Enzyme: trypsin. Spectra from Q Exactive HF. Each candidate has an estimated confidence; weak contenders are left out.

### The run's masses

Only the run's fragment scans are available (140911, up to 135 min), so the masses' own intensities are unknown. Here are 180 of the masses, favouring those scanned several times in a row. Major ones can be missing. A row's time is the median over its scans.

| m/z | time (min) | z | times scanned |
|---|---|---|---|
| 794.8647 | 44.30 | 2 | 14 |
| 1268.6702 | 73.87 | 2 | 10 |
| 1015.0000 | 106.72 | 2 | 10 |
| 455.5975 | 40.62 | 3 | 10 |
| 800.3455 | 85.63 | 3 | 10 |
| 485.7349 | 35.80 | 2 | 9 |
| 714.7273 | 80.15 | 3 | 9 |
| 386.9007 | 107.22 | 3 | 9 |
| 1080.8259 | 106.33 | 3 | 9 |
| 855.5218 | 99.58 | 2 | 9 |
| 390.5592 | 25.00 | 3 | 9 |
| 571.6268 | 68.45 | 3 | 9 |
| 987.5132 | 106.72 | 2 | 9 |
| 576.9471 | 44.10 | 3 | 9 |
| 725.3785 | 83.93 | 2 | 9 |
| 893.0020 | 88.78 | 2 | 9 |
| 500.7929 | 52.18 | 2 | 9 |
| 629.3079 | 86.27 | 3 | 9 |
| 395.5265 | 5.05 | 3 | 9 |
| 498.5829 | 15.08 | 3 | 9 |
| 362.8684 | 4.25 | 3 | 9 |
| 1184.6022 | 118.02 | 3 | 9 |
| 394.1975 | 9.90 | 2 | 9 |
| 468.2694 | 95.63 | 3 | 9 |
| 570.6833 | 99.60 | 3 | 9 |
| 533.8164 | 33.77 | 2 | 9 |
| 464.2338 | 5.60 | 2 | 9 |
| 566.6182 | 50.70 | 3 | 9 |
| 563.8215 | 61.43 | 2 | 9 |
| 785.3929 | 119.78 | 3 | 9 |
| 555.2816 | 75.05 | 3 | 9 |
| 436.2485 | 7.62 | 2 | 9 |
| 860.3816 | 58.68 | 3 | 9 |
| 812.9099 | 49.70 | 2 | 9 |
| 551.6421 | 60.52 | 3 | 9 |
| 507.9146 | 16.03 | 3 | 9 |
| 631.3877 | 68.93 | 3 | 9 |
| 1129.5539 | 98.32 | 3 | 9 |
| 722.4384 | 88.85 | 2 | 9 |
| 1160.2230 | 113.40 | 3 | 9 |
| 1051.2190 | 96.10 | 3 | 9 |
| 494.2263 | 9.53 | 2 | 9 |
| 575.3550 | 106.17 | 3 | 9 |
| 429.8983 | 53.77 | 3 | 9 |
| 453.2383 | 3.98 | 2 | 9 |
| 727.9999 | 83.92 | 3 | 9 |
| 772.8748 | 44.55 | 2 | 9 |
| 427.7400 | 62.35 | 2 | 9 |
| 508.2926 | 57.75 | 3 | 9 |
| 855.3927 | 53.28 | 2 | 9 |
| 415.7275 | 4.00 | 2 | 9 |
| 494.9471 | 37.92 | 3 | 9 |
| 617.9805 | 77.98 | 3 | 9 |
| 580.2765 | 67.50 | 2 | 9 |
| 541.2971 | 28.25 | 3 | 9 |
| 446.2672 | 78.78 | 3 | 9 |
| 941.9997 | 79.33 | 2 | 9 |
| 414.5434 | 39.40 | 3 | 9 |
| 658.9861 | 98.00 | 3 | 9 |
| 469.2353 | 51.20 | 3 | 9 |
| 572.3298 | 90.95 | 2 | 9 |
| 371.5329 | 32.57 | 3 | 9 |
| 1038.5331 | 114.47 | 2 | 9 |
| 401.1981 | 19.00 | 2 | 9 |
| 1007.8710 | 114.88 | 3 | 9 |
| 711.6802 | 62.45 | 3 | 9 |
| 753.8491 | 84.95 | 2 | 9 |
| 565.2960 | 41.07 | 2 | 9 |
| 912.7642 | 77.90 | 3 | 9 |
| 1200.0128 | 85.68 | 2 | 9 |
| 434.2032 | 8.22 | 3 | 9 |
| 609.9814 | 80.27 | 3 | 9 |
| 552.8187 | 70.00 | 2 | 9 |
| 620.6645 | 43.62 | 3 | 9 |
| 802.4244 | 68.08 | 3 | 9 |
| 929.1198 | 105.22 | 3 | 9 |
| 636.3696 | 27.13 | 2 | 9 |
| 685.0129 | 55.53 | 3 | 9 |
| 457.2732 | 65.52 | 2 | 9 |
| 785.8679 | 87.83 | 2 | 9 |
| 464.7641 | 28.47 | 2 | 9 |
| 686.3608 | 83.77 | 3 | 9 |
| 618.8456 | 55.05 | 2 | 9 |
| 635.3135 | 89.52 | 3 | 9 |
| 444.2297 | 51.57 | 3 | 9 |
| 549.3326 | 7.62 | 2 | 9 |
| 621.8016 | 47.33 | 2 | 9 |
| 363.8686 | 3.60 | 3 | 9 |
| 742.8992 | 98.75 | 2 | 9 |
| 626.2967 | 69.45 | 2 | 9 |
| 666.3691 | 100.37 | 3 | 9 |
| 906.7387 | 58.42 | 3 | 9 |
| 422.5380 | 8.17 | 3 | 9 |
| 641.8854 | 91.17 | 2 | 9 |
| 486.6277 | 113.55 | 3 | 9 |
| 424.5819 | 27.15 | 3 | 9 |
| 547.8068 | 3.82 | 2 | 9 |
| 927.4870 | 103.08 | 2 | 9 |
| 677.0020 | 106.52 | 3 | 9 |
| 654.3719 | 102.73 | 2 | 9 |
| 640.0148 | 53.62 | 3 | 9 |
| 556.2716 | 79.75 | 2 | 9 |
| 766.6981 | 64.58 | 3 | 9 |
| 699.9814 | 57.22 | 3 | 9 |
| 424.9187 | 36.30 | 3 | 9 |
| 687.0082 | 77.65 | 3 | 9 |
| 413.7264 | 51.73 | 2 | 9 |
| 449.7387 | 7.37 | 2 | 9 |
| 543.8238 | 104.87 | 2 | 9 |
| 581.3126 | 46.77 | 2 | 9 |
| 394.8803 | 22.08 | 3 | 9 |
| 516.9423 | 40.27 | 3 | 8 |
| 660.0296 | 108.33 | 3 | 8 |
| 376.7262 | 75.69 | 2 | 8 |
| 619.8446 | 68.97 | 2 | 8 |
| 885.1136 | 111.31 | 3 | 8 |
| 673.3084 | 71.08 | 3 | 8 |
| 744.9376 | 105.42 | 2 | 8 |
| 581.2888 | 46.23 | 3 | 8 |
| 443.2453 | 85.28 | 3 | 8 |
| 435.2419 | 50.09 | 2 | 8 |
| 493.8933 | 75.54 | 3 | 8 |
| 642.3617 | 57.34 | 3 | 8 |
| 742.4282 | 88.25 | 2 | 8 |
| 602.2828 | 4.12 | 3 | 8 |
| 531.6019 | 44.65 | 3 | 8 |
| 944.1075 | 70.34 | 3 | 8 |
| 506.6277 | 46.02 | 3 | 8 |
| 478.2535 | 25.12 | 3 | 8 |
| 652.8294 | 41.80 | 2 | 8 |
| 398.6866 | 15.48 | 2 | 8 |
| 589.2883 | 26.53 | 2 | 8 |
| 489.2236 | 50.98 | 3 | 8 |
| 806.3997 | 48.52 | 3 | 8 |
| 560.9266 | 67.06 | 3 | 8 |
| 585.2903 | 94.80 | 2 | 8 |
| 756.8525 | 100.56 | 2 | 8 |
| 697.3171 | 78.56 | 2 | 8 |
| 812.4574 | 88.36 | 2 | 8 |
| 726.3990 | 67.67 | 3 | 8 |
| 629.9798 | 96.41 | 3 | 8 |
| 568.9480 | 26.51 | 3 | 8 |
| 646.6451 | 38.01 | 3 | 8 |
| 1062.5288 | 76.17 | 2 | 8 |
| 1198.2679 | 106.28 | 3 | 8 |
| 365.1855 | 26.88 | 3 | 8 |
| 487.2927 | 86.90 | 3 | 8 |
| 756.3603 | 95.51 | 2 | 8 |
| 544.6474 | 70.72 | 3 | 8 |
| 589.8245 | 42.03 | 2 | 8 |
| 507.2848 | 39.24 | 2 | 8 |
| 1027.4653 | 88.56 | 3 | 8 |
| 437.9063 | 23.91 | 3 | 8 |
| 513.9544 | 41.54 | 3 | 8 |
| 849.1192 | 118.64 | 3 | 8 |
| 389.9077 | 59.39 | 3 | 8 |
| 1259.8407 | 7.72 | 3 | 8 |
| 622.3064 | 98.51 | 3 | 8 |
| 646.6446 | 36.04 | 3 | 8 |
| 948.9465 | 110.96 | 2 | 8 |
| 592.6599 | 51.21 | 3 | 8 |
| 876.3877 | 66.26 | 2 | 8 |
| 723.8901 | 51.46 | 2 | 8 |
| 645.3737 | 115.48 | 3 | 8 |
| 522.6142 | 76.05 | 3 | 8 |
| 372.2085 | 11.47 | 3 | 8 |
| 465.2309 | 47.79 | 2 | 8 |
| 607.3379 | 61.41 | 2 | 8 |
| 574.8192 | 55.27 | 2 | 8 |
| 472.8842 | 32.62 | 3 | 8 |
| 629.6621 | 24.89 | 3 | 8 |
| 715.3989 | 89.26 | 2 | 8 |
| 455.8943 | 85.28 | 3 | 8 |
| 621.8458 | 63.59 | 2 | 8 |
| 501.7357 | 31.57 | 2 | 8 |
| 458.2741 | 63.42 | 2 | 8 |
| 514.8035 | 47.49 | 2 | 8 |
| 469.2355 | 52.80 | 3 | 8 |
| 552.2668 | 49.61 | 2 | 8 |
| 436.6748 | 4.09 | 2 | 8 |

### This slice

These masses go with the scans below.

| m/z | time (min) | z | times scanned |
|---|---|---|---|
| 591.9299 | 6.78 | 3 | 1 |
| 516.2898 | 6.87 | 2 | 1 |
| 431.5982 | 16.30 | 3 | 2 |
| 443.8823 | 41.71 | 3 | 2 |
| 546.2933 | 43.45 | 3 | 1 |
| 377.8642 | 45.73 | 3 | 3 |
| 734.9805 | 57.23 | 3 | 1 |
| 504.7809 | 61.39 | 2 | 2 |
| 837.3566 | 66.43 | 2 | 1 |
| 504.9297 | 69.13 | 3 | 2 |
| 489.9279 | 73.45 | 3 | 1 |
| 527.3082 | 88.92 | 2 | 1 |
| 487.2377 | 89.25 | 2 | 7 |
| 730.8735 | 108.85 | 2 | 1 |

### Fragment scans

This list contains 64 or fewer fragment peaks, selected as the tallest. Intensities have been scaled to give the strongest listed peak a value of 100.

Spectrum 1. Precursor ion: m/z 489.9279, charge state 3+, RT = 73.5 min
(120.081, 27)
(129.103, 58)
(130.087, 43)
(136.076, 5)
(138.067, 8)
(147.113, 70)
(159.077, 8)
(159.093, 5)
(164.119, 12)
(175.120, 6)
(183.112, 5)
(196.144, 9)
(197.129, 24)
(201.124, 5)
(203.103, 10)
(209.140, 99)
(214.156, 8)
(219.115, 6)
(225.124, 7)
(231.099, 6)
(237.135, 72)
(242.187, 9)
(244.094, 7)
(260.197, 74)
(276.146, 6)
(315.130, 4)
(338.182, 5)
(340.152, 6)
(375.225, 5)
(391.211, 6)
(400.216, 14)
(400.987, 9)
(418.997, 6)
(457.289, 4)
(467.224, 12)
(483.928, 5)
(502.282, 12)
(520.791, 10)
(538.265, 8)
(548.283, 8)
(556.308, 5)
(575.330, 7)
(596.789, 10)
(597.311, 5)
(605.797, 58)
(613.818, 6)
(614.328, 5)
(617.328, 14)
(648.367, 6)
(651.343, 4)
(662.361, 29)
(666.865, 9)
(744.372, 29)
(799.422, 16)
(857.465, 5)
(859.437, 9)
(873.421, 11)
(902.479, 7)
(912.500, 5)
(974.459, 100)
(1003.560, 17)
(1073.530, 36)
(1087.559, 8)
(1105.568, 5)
Ranked matches:
#1 QLDAGALHSWLTR (confidence 90%)
Peak labels: y5 = 662.361; y6 = 799.422; y6(2+) = 400.216; b5-H2O = 467.224; y9(2+) = 520.791; a2 = 214.156; b6-H2O = 538.265; y4 = 575.330; b2-NH3 = 225.124; y6-H2O(2+) = 391.211; y1 = 175.120; y11(2+) = 613.818; b3-NH3 = 340.152; imm(W) = 159.093; p-H2O(3+) = 483.928; y10(2+) = 556.308; y7 = 912.500; b7-H2O = 651.343

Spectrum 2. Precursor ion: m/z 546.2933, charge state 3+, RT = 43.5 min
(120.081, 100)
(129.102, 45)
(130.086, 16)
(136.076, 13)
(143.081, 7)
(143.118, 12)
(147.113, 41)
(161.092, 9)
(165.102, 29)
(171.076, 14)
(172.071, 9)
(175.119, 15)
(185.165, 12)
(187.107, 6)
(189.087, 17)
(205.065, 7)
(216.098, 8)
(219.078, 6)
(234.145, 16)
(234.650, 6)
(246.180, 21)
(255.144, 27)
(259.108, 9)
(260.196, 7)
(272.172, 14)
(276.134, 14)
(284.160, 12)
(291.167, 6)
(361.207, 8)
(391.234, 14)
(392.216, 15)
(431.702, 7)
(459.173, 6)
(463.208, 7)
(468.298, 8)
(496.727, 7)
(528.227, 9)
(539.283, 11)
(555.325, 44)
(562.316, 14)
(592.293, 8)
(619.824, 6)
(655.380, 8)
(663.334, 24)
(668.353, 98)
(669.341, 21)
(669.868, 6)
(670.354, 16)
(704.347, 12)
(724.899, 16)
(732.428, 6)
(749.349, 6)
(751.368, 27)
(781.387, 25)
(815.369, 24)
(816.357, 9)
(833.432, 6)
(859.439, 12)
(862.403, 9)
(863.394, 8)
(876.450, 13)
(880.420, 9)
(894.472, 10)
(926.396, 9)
Ranked matches: no confident match
Seems to contain ions of: KADIGVAM[Oxidation]GIAGSDVSK [z=3] - y1 = 147.113; y2 = 234.145; y6 = 592.293; b7 = 655.380; y7 = 663.334; y9 = 833.432; b9 = 859.439

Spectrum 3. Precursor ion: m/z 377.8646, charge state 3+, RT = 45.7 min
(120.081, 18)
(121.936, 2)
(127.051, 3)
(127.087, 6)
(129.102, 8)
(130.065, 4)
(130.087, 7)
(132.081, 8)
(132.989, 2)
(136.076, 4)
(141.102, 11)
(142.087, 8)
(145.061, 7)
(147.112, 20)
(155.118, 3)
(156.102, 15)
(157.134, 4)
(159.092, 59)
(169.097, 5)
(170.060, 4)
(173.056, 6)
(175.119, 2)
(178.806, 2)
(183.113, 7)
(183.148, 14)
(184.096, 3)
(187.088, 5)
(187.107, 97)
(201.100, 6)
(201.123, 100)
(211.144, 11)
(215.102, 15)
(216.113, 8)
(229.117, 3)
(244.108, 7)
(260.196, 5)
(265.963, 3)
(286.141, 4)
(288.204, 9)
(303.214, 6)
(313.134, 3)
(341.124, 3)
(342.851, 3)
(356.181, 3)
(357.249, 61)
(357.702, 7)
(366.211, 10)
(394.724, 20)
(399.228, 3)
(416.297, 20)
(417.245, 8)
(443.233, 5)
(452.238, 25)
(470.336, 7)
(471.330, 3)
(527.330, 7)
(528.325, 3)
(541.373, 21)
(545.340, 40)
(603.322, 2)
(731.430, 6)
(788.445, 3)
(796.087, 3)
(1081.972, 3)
Ranked matches:
#1 DLDGWELRK (confidence 99%)
Peak labels: a2 = 201.123; imm(W) = 159.092; y4 = 545.340; y7(2+) = 452.238; y6(2+) = 394.724; y3 = 416.297; y1 = 147.112; y5(2+) = 366.211; y1-H2O = 129.102; int(GW-CO) = 216.113; int(GW) = 244.108; int(DG-CO) = 145.061; y1-NH3 = 130.087; y5-NH3(2+) = 357.702; y4-H2O = 527.330; int(DG) = 173.056; y2 = 303.214; y7-H2O(2+) = 443.233; int(LDG) = 286.141; y6 = 788.445; b2 = 229.117

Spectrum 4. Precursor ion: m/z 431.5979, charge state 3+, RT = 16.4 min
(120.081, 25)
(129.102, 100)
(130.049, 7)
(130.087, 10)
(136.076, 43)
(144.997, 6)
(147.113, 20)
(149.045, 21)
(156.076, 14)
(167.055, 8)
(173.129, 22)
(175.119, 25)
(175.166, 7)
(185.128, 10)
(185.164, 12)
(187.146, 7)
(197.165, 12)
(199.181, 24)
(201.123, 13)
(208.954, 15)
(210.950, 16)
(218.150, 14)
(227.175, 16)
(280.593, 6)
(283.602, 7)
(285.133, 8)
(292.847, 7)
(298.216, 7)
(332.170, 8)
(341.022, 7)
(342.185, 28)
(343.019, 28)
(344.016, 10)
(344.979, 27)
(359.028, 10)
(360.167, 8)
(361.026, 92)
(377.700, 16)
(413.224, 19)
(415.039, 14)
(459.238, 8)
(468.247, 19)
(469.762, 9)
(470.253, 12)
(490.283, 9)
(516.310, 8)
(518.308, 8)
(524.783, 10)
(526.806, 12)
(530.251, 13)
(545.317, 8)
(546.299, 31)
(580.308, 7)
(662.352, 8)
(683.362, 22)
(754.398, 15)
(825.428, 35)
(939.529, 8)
Ranked matches:
#1 KILIAAHGNSLR (confidence 99%)
Peak labels: y8 = 825.428; y5 = 546.299; y6(2+) = 342.185; y1 = 175.119; y6 = 683.362; y8(2+) = 413.224; y7(2+) = 377.700; y7 = 754.398; y9(2+) = 469.762

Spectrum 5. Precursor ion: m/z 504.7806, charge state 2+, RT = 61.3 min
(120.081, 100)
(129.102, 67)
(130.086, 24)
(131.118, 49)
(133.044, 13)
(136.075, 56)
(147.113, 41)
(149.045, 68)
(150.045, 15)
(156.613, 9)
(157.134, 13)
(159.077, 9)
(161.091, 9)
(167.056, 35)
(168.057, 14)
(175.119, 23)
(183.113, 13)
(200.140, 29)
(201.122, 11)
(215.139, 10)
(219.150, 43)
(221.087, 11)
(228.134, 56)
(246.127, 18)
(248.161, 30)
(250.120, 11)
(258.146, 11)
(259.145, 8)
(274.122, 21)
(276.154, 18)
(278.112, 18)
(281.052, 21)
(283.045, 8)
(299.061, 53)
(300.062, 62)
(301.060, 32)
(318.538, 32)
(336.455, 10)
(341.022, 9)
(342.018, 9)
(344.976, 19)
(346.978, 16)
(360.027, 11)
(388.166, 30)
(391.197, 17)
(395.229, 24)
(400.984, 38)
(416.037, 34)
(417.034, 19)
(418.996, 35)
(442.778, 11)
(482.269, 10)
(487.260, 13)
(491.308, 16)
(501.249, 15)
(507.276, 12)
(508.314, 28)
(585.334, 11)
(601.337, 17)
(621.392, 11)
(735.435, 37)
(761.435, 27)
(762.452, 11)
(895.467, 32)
Ranked matches:
#1 LC[Carbamidomethyl]NILFTK (confidence 99%)
Peak labels: imm(F) = 120.081; y1-H2O = 129.102; y1 = 147.113; y6 = 735.435; y7 = 895.467; y2 = 248.161; b3 = 388.166; y4 = 508.314; y3 = 395.229; y1-NH3 = 130.086; b2 = 274.122; a2 = 246.127; b4 = 501.249; imm(C(cam)) = 133.044; y5 = 621.392

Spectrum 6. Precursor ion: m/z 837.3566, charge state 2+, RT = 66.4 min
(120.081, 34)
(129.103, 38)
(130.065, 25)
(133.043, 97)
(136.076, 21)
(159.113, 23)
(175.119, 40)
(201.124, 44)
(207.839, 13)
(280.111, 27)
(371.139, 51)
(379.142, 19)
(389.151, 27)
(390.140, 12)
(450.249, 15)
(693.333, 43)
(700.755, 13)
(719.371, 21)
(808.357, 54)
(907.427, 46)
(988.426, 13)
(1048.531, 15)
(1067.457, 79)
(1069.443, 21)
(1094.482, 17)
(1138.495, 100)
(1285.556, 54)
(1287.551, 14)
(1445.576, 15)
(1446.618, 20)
Ranked matches:
#1 EVC[Carbamidomethyl]FAC[Carbamidomethyl]VDNEQFR (confidence 99%)
Peak labels: y9 = 1138.495; imm(C(cam)) = 133.043; y8 = 1067.457; y6 = 808.357; y10 = 1285.556; b3-H2O = 371.139; y7 = 907.427; a2 = 201.124; y5 = 693.333; y1 = 175.119; imm(F) = 120.081; b3 = 389.151; int(C[Carbamidomethyl]FA) = 379.142; y3 = 450.249; y11 = 1445.576

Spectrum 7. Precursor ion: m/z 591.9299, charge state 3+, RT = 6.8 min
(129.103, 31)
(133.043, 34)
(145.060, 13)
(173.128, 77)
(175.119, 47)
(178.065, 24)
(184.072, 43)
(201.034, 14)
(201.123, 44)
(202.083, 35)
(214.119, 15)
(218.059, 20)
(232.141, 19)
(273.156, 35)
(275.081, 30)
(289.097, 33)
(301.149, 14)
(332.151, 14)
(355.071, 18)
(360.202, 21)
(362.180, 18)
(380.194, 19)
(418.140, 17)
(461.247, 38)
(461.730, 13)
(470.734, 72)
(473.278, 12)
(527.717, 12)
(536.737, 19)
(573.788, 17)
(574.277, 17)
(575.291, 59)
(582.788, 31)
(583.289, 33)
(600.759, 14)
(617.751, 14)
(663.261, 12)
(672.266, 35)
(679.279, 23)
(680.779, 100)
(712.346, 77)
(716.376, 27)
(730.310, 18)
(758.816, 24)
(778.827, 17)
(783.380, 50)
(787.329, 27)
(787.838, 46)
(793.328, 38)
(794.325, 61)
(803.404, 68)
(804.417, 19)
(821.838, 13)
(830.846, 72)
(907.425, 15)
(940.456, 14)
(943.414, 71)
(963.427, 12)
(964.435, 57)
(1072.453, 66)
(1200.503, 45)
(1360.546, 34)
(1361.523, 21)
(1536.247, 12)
Ranked matches:
#1 ISGGVC[Carbamidomethyl]QEC[Carbamidomethyl]AHNTQGR (confidence 99%)
Peak labels: y11(2+) = 680.779; y6 = 712.346; a2 = 173.128; y15(2+) = 830.846; y8 = 943.414; y9 = 1072.453; y5 = 575.291; y7 = 783.380; y1 = 175.119; y14(2+)+i = 787.838; y10 = 1200.503; b2 = 201.123; int(SGG-H2O) = 184.072; y4 = 461.247; y11-NH3(2+) = 672.266; int(SGG) = 202.083; imm(C(cam)) = 133.043; y11 = 1360.546; int(C[Carbamidomethyl]Q) = 289.097; y14(2+) = 787.329; y13(2+) = 758.816; y3 = 360.202; y2 = 232.141; y9(2+) = 536.737; y12(2+) = 730.310; y14-NH3(2+) = 778.827; int(C[Carbamidomethyl]QE) = 418.140; int(GGV) = 214.119; y10(2+) = 600.759; int(SGGV) = 301.149; y15-H2O(2+) = 821.838; int(SG) = 145.060

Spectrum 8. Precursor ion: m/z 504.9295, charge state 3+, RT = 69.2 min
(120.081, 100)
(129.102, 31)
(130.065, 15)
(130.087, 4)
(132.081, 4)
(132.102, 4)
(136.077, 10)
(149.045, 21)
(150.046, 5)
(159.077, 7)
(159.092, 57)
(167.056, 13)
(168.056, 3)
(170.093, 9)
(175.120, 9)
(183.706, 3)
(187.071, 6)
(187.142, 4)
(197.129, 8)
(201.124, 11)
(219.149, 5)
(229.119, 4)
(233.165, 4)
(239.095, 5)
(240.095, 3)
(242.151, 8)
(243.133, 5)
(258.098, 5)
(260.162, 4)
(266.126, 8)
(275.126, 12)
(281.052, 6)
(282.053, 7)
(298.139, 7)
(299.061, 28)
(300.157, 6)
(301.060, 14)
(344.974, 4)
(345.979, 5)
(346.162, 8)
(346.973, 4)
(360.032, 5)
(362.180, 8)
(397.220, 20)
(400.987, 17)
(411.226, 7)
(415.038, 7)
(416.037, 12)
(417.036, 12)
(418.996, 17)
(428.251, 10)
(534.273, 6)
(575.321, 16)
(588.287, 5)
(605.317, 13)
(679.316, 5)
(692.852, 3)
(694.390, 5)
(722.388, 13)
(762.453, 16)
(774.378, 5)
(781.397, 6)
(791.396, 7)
Ranked matches:
#1 KGELFFWAHHQL (confidence 99%)
Peak labels: imm(F) = 120.081; imm(W) = 159.092; y3 = 397.220; b5 = 575.321; b6 = 722.388; y5 = 605.317; int(HH) = 275.126; b4 = 428.251; int(HQ) = 266.126; y2-H2O = 242.151; int(AHH) = 346.162; y6 = 791.396; int(GE-CO) = 159.077; b3-NH3 = 298.139; b4-NH3 = 411.226; int(GEL) = 300.157; int(GE) = 187.071; y2-NH3 = 243.133; y5-NH3 = 588.287; a6 = 694.390; y1 = 132.102; y2 = 260.162; y11(2+) = 692.852

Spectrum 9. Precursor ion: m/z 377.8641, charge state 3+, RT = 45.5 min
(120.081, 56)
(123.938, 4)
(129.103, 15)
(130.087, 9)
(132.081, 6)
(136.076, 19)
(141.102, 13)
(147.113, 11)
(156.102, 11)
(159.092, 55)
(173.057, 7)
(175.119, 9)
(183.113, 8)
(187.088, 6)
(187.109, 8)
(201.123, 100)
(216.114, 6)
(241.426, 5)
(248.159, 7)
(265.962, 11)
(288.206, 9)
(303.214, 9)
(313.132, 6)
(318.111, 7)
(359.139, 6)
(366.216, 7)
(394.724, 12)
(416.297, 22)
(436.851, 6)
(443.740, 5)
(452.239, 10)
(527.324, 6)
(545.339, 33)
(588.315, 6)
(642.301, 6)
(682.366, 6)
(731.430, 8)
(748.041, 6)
Same precursor as scan 3 and at about the same time. The peaks in common include that scan's y1, y2, y3, y4, y5(2+), y6(2+) and y7(2+).
Ranked matches:
#1 DLDGWELRK (confidence 99%)
Peak labels: a2 = 201.123; imm(W) = 159.092; y4 = 545.339; y3 = 416.297; y1-H2O = 129.103; y6(2+) = 394.724; y1 = 147.113; y7(2+) = 452.239; y2 = 303.214; y1-NH3 = 130.087; y5 = 731.430; int(DG) = 173.057; y5(2+) = 366.216; y4-H2O = 527.324

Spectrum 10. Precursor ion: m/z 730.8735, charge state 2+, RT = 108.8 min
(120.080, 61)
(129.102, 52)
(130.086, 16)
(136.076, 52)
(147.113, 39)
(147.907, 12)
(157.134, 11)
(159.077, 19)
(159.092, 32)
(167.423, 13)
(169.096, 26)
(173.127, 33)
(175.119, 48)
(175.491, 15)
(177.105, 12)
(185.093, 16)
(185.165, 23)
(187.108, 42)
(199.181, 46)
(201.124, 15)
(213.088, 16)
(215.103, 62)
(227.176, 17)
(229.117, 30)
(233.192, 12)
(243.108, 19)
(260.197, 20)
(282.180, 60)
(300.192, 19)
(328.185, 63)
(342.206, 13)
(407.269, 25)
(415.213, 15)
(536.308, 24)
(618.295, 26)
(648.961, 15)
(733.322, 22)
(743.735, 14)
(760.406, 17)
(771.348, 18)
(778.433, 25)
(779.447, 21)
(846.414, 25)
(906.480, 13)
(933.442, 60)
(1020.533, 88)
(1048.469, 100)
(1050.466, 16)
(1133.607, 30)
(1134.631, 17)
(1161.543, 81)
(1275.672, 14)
Ranked matches:
#1 VSILDSLDQWER (confidence 99%)
Peak labels: y8 = 1048.469; y9 = 1161.543; y7 = 933.442; b3-H2O = 282.180; y1 = 175.119; b2 = 187.108; imm(W) = 159.092; b2-H2O = 169.096; y4 = 618.295; y6 = 846.414; y5 = 733.322; b3 = 300.192
Likely co-fragmented peptide: VDLLNQEIEFLK [z=2] - y1 = 147.113; b2 = 215.103; y2 = 260.197; b3 = 328.185; y4 = 536.308; y6 = 778.433; y8 = 1020.533

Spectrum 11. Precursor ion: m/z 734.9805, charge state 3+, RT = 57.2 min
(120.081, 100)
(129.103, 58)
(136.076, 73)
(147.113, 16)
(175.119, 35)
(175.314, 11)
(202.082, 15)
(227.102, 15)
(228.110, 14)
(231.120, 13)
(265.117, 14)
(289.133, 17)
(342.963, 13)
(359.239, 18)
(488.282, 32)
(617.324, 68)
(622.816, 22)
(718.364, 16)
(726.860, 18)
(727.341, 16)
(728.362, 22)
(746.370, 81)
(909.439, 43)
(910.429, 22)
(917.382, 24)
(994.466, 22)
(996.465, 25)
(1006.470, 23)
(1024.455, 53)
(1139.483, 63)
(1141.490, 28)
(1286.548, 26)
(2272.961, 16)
Ranked matches:
#1 C[Carbamidomethyl]KGPGDTSNFDDYEEEALR (confidence 98%)
Peak labels: imm(F) = 120.081; y6 = 746.370; imm(Y) = 136.076; y5 = 617.324; y9 = 1139.483; y8 = 1024.455; y7 = 909.439; y1 = 175.119; y4 = 488.282; y10 = 1286.548; b9 = 917.382; y6-H2O = 728.362; y3 = 359.239; b2 = 289.133; int(SN) = 202.082

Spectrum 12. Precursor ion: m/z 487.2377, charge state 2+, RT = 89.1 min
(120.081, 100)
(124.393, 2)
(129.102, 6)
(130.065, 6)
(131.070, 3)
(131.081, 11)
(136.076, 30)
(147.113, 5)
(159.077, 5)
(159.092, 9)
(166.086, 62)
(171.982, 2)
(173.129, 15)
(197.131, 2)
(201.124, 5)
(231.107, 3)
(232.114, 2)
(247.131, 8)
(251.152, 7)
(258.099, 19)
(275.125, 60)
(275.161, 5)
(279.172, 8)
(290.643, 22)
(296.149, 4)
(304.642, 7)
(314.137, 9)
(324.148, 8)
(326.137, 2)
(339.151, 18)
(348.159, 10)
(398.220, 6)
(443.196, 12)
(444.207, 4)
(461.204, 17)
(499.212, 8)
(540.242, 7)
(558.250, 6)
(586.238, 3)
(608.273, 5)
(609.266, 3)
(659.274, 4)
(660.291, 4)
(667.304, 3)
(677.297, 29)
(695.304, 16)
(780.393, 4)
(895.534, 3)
Ranked matches:
#1 HHWFSLF (confidence 95%)
Peak labels: imm(F) = 120.081; y1 = 166.086; b2 = 275.125; b5-H2O = 677.297; b5-H2O(2+) = 339.151; b3 = 461.204; b5 = 695.304; int(SL-CO) = 173.129; b3-H2O = 443.196; b5(2+) = 348.159; imm(W) = 159.092; int(HW) = 324.148; a2 = 247.131; y2 = 279.172; b4(2+) = 304.642; int(HWFS) = 558.250; int(SL) = 201.124; b4 = 608.273; int(HW-CO) = 296.149

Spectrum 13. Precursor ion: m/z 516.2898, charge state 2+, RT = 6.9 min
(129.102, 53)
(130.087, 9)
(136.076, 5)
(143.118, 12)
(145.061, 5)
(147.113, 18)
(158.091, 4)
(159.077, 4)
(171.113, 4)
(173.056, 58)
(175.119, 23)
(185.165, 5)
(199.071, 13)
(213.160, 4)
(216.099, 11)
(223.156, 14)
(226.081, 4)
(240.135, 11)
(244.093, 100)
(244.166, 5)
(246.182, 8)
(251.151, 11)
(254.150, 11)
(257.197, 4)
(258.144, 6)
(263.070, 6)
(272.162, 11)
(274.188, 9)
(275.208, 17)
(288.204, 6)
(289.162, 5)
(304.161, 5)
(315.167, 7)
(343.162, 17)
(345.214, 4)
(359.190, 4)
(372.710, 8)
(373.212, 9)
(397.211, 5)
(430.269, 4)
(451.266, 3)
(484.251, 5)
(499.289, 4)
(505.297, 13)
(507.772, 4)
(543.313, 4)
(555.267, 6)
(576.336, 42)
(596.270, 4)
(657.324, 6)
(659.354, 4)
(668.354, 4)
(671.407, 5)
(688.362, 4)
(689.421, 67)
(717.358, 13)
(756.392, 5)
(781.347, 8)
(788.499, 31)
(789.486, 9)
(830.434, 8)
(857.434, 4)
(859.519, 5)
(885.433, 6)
Ranked matches:
#1 DGAVLATEKK (confidence 99%)
Peak labels: b3 = 244.093; y6 = 689.421; b2 = 173.056; y1-H2O = 129.102; y5 = 576.336; y1 = 147.113; b4 = 343.162; y2 = 275.208; y4 = 505.297; int(AV-CO) = 143.118; int(EK-H2O) = 240.135; a3 = 216.099; y1-NH3 = 130.087; a4 = 315.167; int(EK) = 258.144; int(VL-CO) = 185.165; y6-H2O = 671.407; a2 = 145.061; y8 = 859.519; b3-H2O = 226.081; int(TEK) = 359.190; y6(2+) = 345.214; int(VL) = 213.160; int(AV) = 171.113; y8(2+) = 430.269; y2-H2O = 257.197

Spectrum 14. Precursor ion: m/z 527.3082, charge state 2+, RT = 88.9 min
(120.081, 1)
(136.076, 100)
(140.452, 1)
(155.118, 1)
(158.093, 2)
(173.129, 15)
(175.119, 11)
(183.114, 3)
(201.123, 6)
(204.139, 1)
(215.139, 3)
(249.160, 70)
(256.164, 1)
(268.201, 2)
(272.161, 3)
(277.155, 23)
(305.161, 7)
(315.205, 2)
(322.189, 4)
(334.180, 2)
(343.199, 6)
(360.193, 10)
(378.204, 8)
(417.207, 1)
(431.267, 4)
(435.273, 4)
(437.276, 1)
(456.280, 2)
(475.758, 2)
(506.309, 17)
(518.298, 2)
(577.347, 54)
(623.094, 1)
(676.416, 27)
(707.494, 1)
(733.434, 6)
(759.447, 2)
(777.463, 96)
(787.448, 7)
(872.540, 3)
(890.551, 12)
Ranked matches:
#1 YLTVAAIFR (confidence 99%)
Peak labels: imm(Y) = 136.076; y7 = 777.463; a2 = 249.160; y5 = 577.347; y6 = 676.416; b2 = 277.155; y4 = 506.309; int(TV-CO) = 173.129; y8 = 890.551; y1 = 175.119; b3-H2O = 360.193; b3 = 378.204; y2-NH3 = 305.161; int(TV) = 201.123; int(TVAA) = 343.199; y2 = 322.189; y3 = 435.273; int(TVA) = 272.161; int(LT) = 215.139; int(TV-H2O) = 183.114; y8-H2O = 872.540; y7-H2O = 759.447; y1-NH3 = 158.093; int(AAI) = 256.164; imm(F) = 120.081

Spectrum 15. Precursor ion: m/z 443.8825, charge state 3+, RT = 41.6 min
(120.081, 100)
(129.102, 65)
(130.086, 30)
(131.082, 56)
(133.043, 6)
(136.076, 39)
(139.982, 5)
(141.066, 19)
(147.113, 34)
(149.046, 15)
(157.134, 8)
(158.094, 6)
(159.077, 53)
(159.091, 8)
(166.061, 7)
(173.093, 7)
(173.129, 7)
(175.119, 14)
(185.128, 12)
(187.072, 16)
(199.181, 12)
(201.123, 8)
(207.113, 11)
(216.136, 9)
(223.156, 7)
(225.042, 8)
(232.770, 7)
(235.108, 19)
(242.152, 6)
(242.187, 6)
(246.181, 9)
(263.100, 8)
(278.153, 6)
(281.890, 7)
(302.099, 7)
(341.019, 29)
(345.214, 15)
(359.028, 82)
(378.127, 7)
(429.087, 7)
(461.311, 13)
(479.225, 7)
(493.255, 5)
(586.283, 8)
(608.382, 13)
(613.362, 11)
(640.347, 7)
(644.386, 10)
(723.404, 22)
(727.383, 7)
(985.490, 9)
Ranked matches:
#1 GTGEDFDFSKVK (confidence 99%)
Peak labels: imm(F) = 120.081; y1-H2O = 129.102; a2 = 131.082; b2 = 159.077; y1 = 147.113; y1-NH3 = 130.086; y6 = 723.404; int(FS) = 235.108; b2-H2O = 141.066; int(GE) = 187.072; y4 = 461.311; y5 = 608.382; int(FS-CO) = 207.113; y2 = 246.181; int(SK) = 216.136; y8 = 985.490; int(DF) = 263.100; y10(2+) = 586.283; int(GED) = 302.099; int(DFD) = 378.127; y8(2+) = 493.255

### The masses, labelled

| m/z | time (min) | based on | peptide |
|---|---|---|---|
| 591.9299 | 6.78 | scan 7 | ISGGVC[Carbamidomethyl]QEC[Carbamidomethyl]AHNTQGR |
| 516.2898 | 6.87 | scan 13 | DGAVLATEKK |
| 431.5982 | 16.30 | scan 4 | KILIAAHGNSLR |
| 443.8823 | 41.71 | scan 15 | GTGEDFDFSKVK |
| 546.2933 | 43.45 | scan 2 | unknown |
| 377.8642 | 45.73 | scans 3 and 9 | DLDGWELRK |
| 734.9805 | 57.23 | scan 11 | C[Carbamidomethyl]KGPGDTSNFDDYEEEALR |
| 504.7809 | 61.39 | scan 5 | LC[Carbamidomethyl]NILFTK |
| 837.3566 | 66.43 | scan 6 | EVC[Carbamidomethyl]FAC[Carbamidomethyl]VDNEQFR |
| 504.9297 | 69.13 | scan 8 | KGELFFWAHHQL |
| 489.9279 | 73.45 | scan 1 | QLDAGALHSWLTR |
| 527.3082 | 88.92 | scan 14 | YLTVAAIFR |
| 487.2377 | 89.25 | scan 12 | HHWFSLF |
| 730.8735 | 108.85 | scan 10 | VSILDSLDQWER |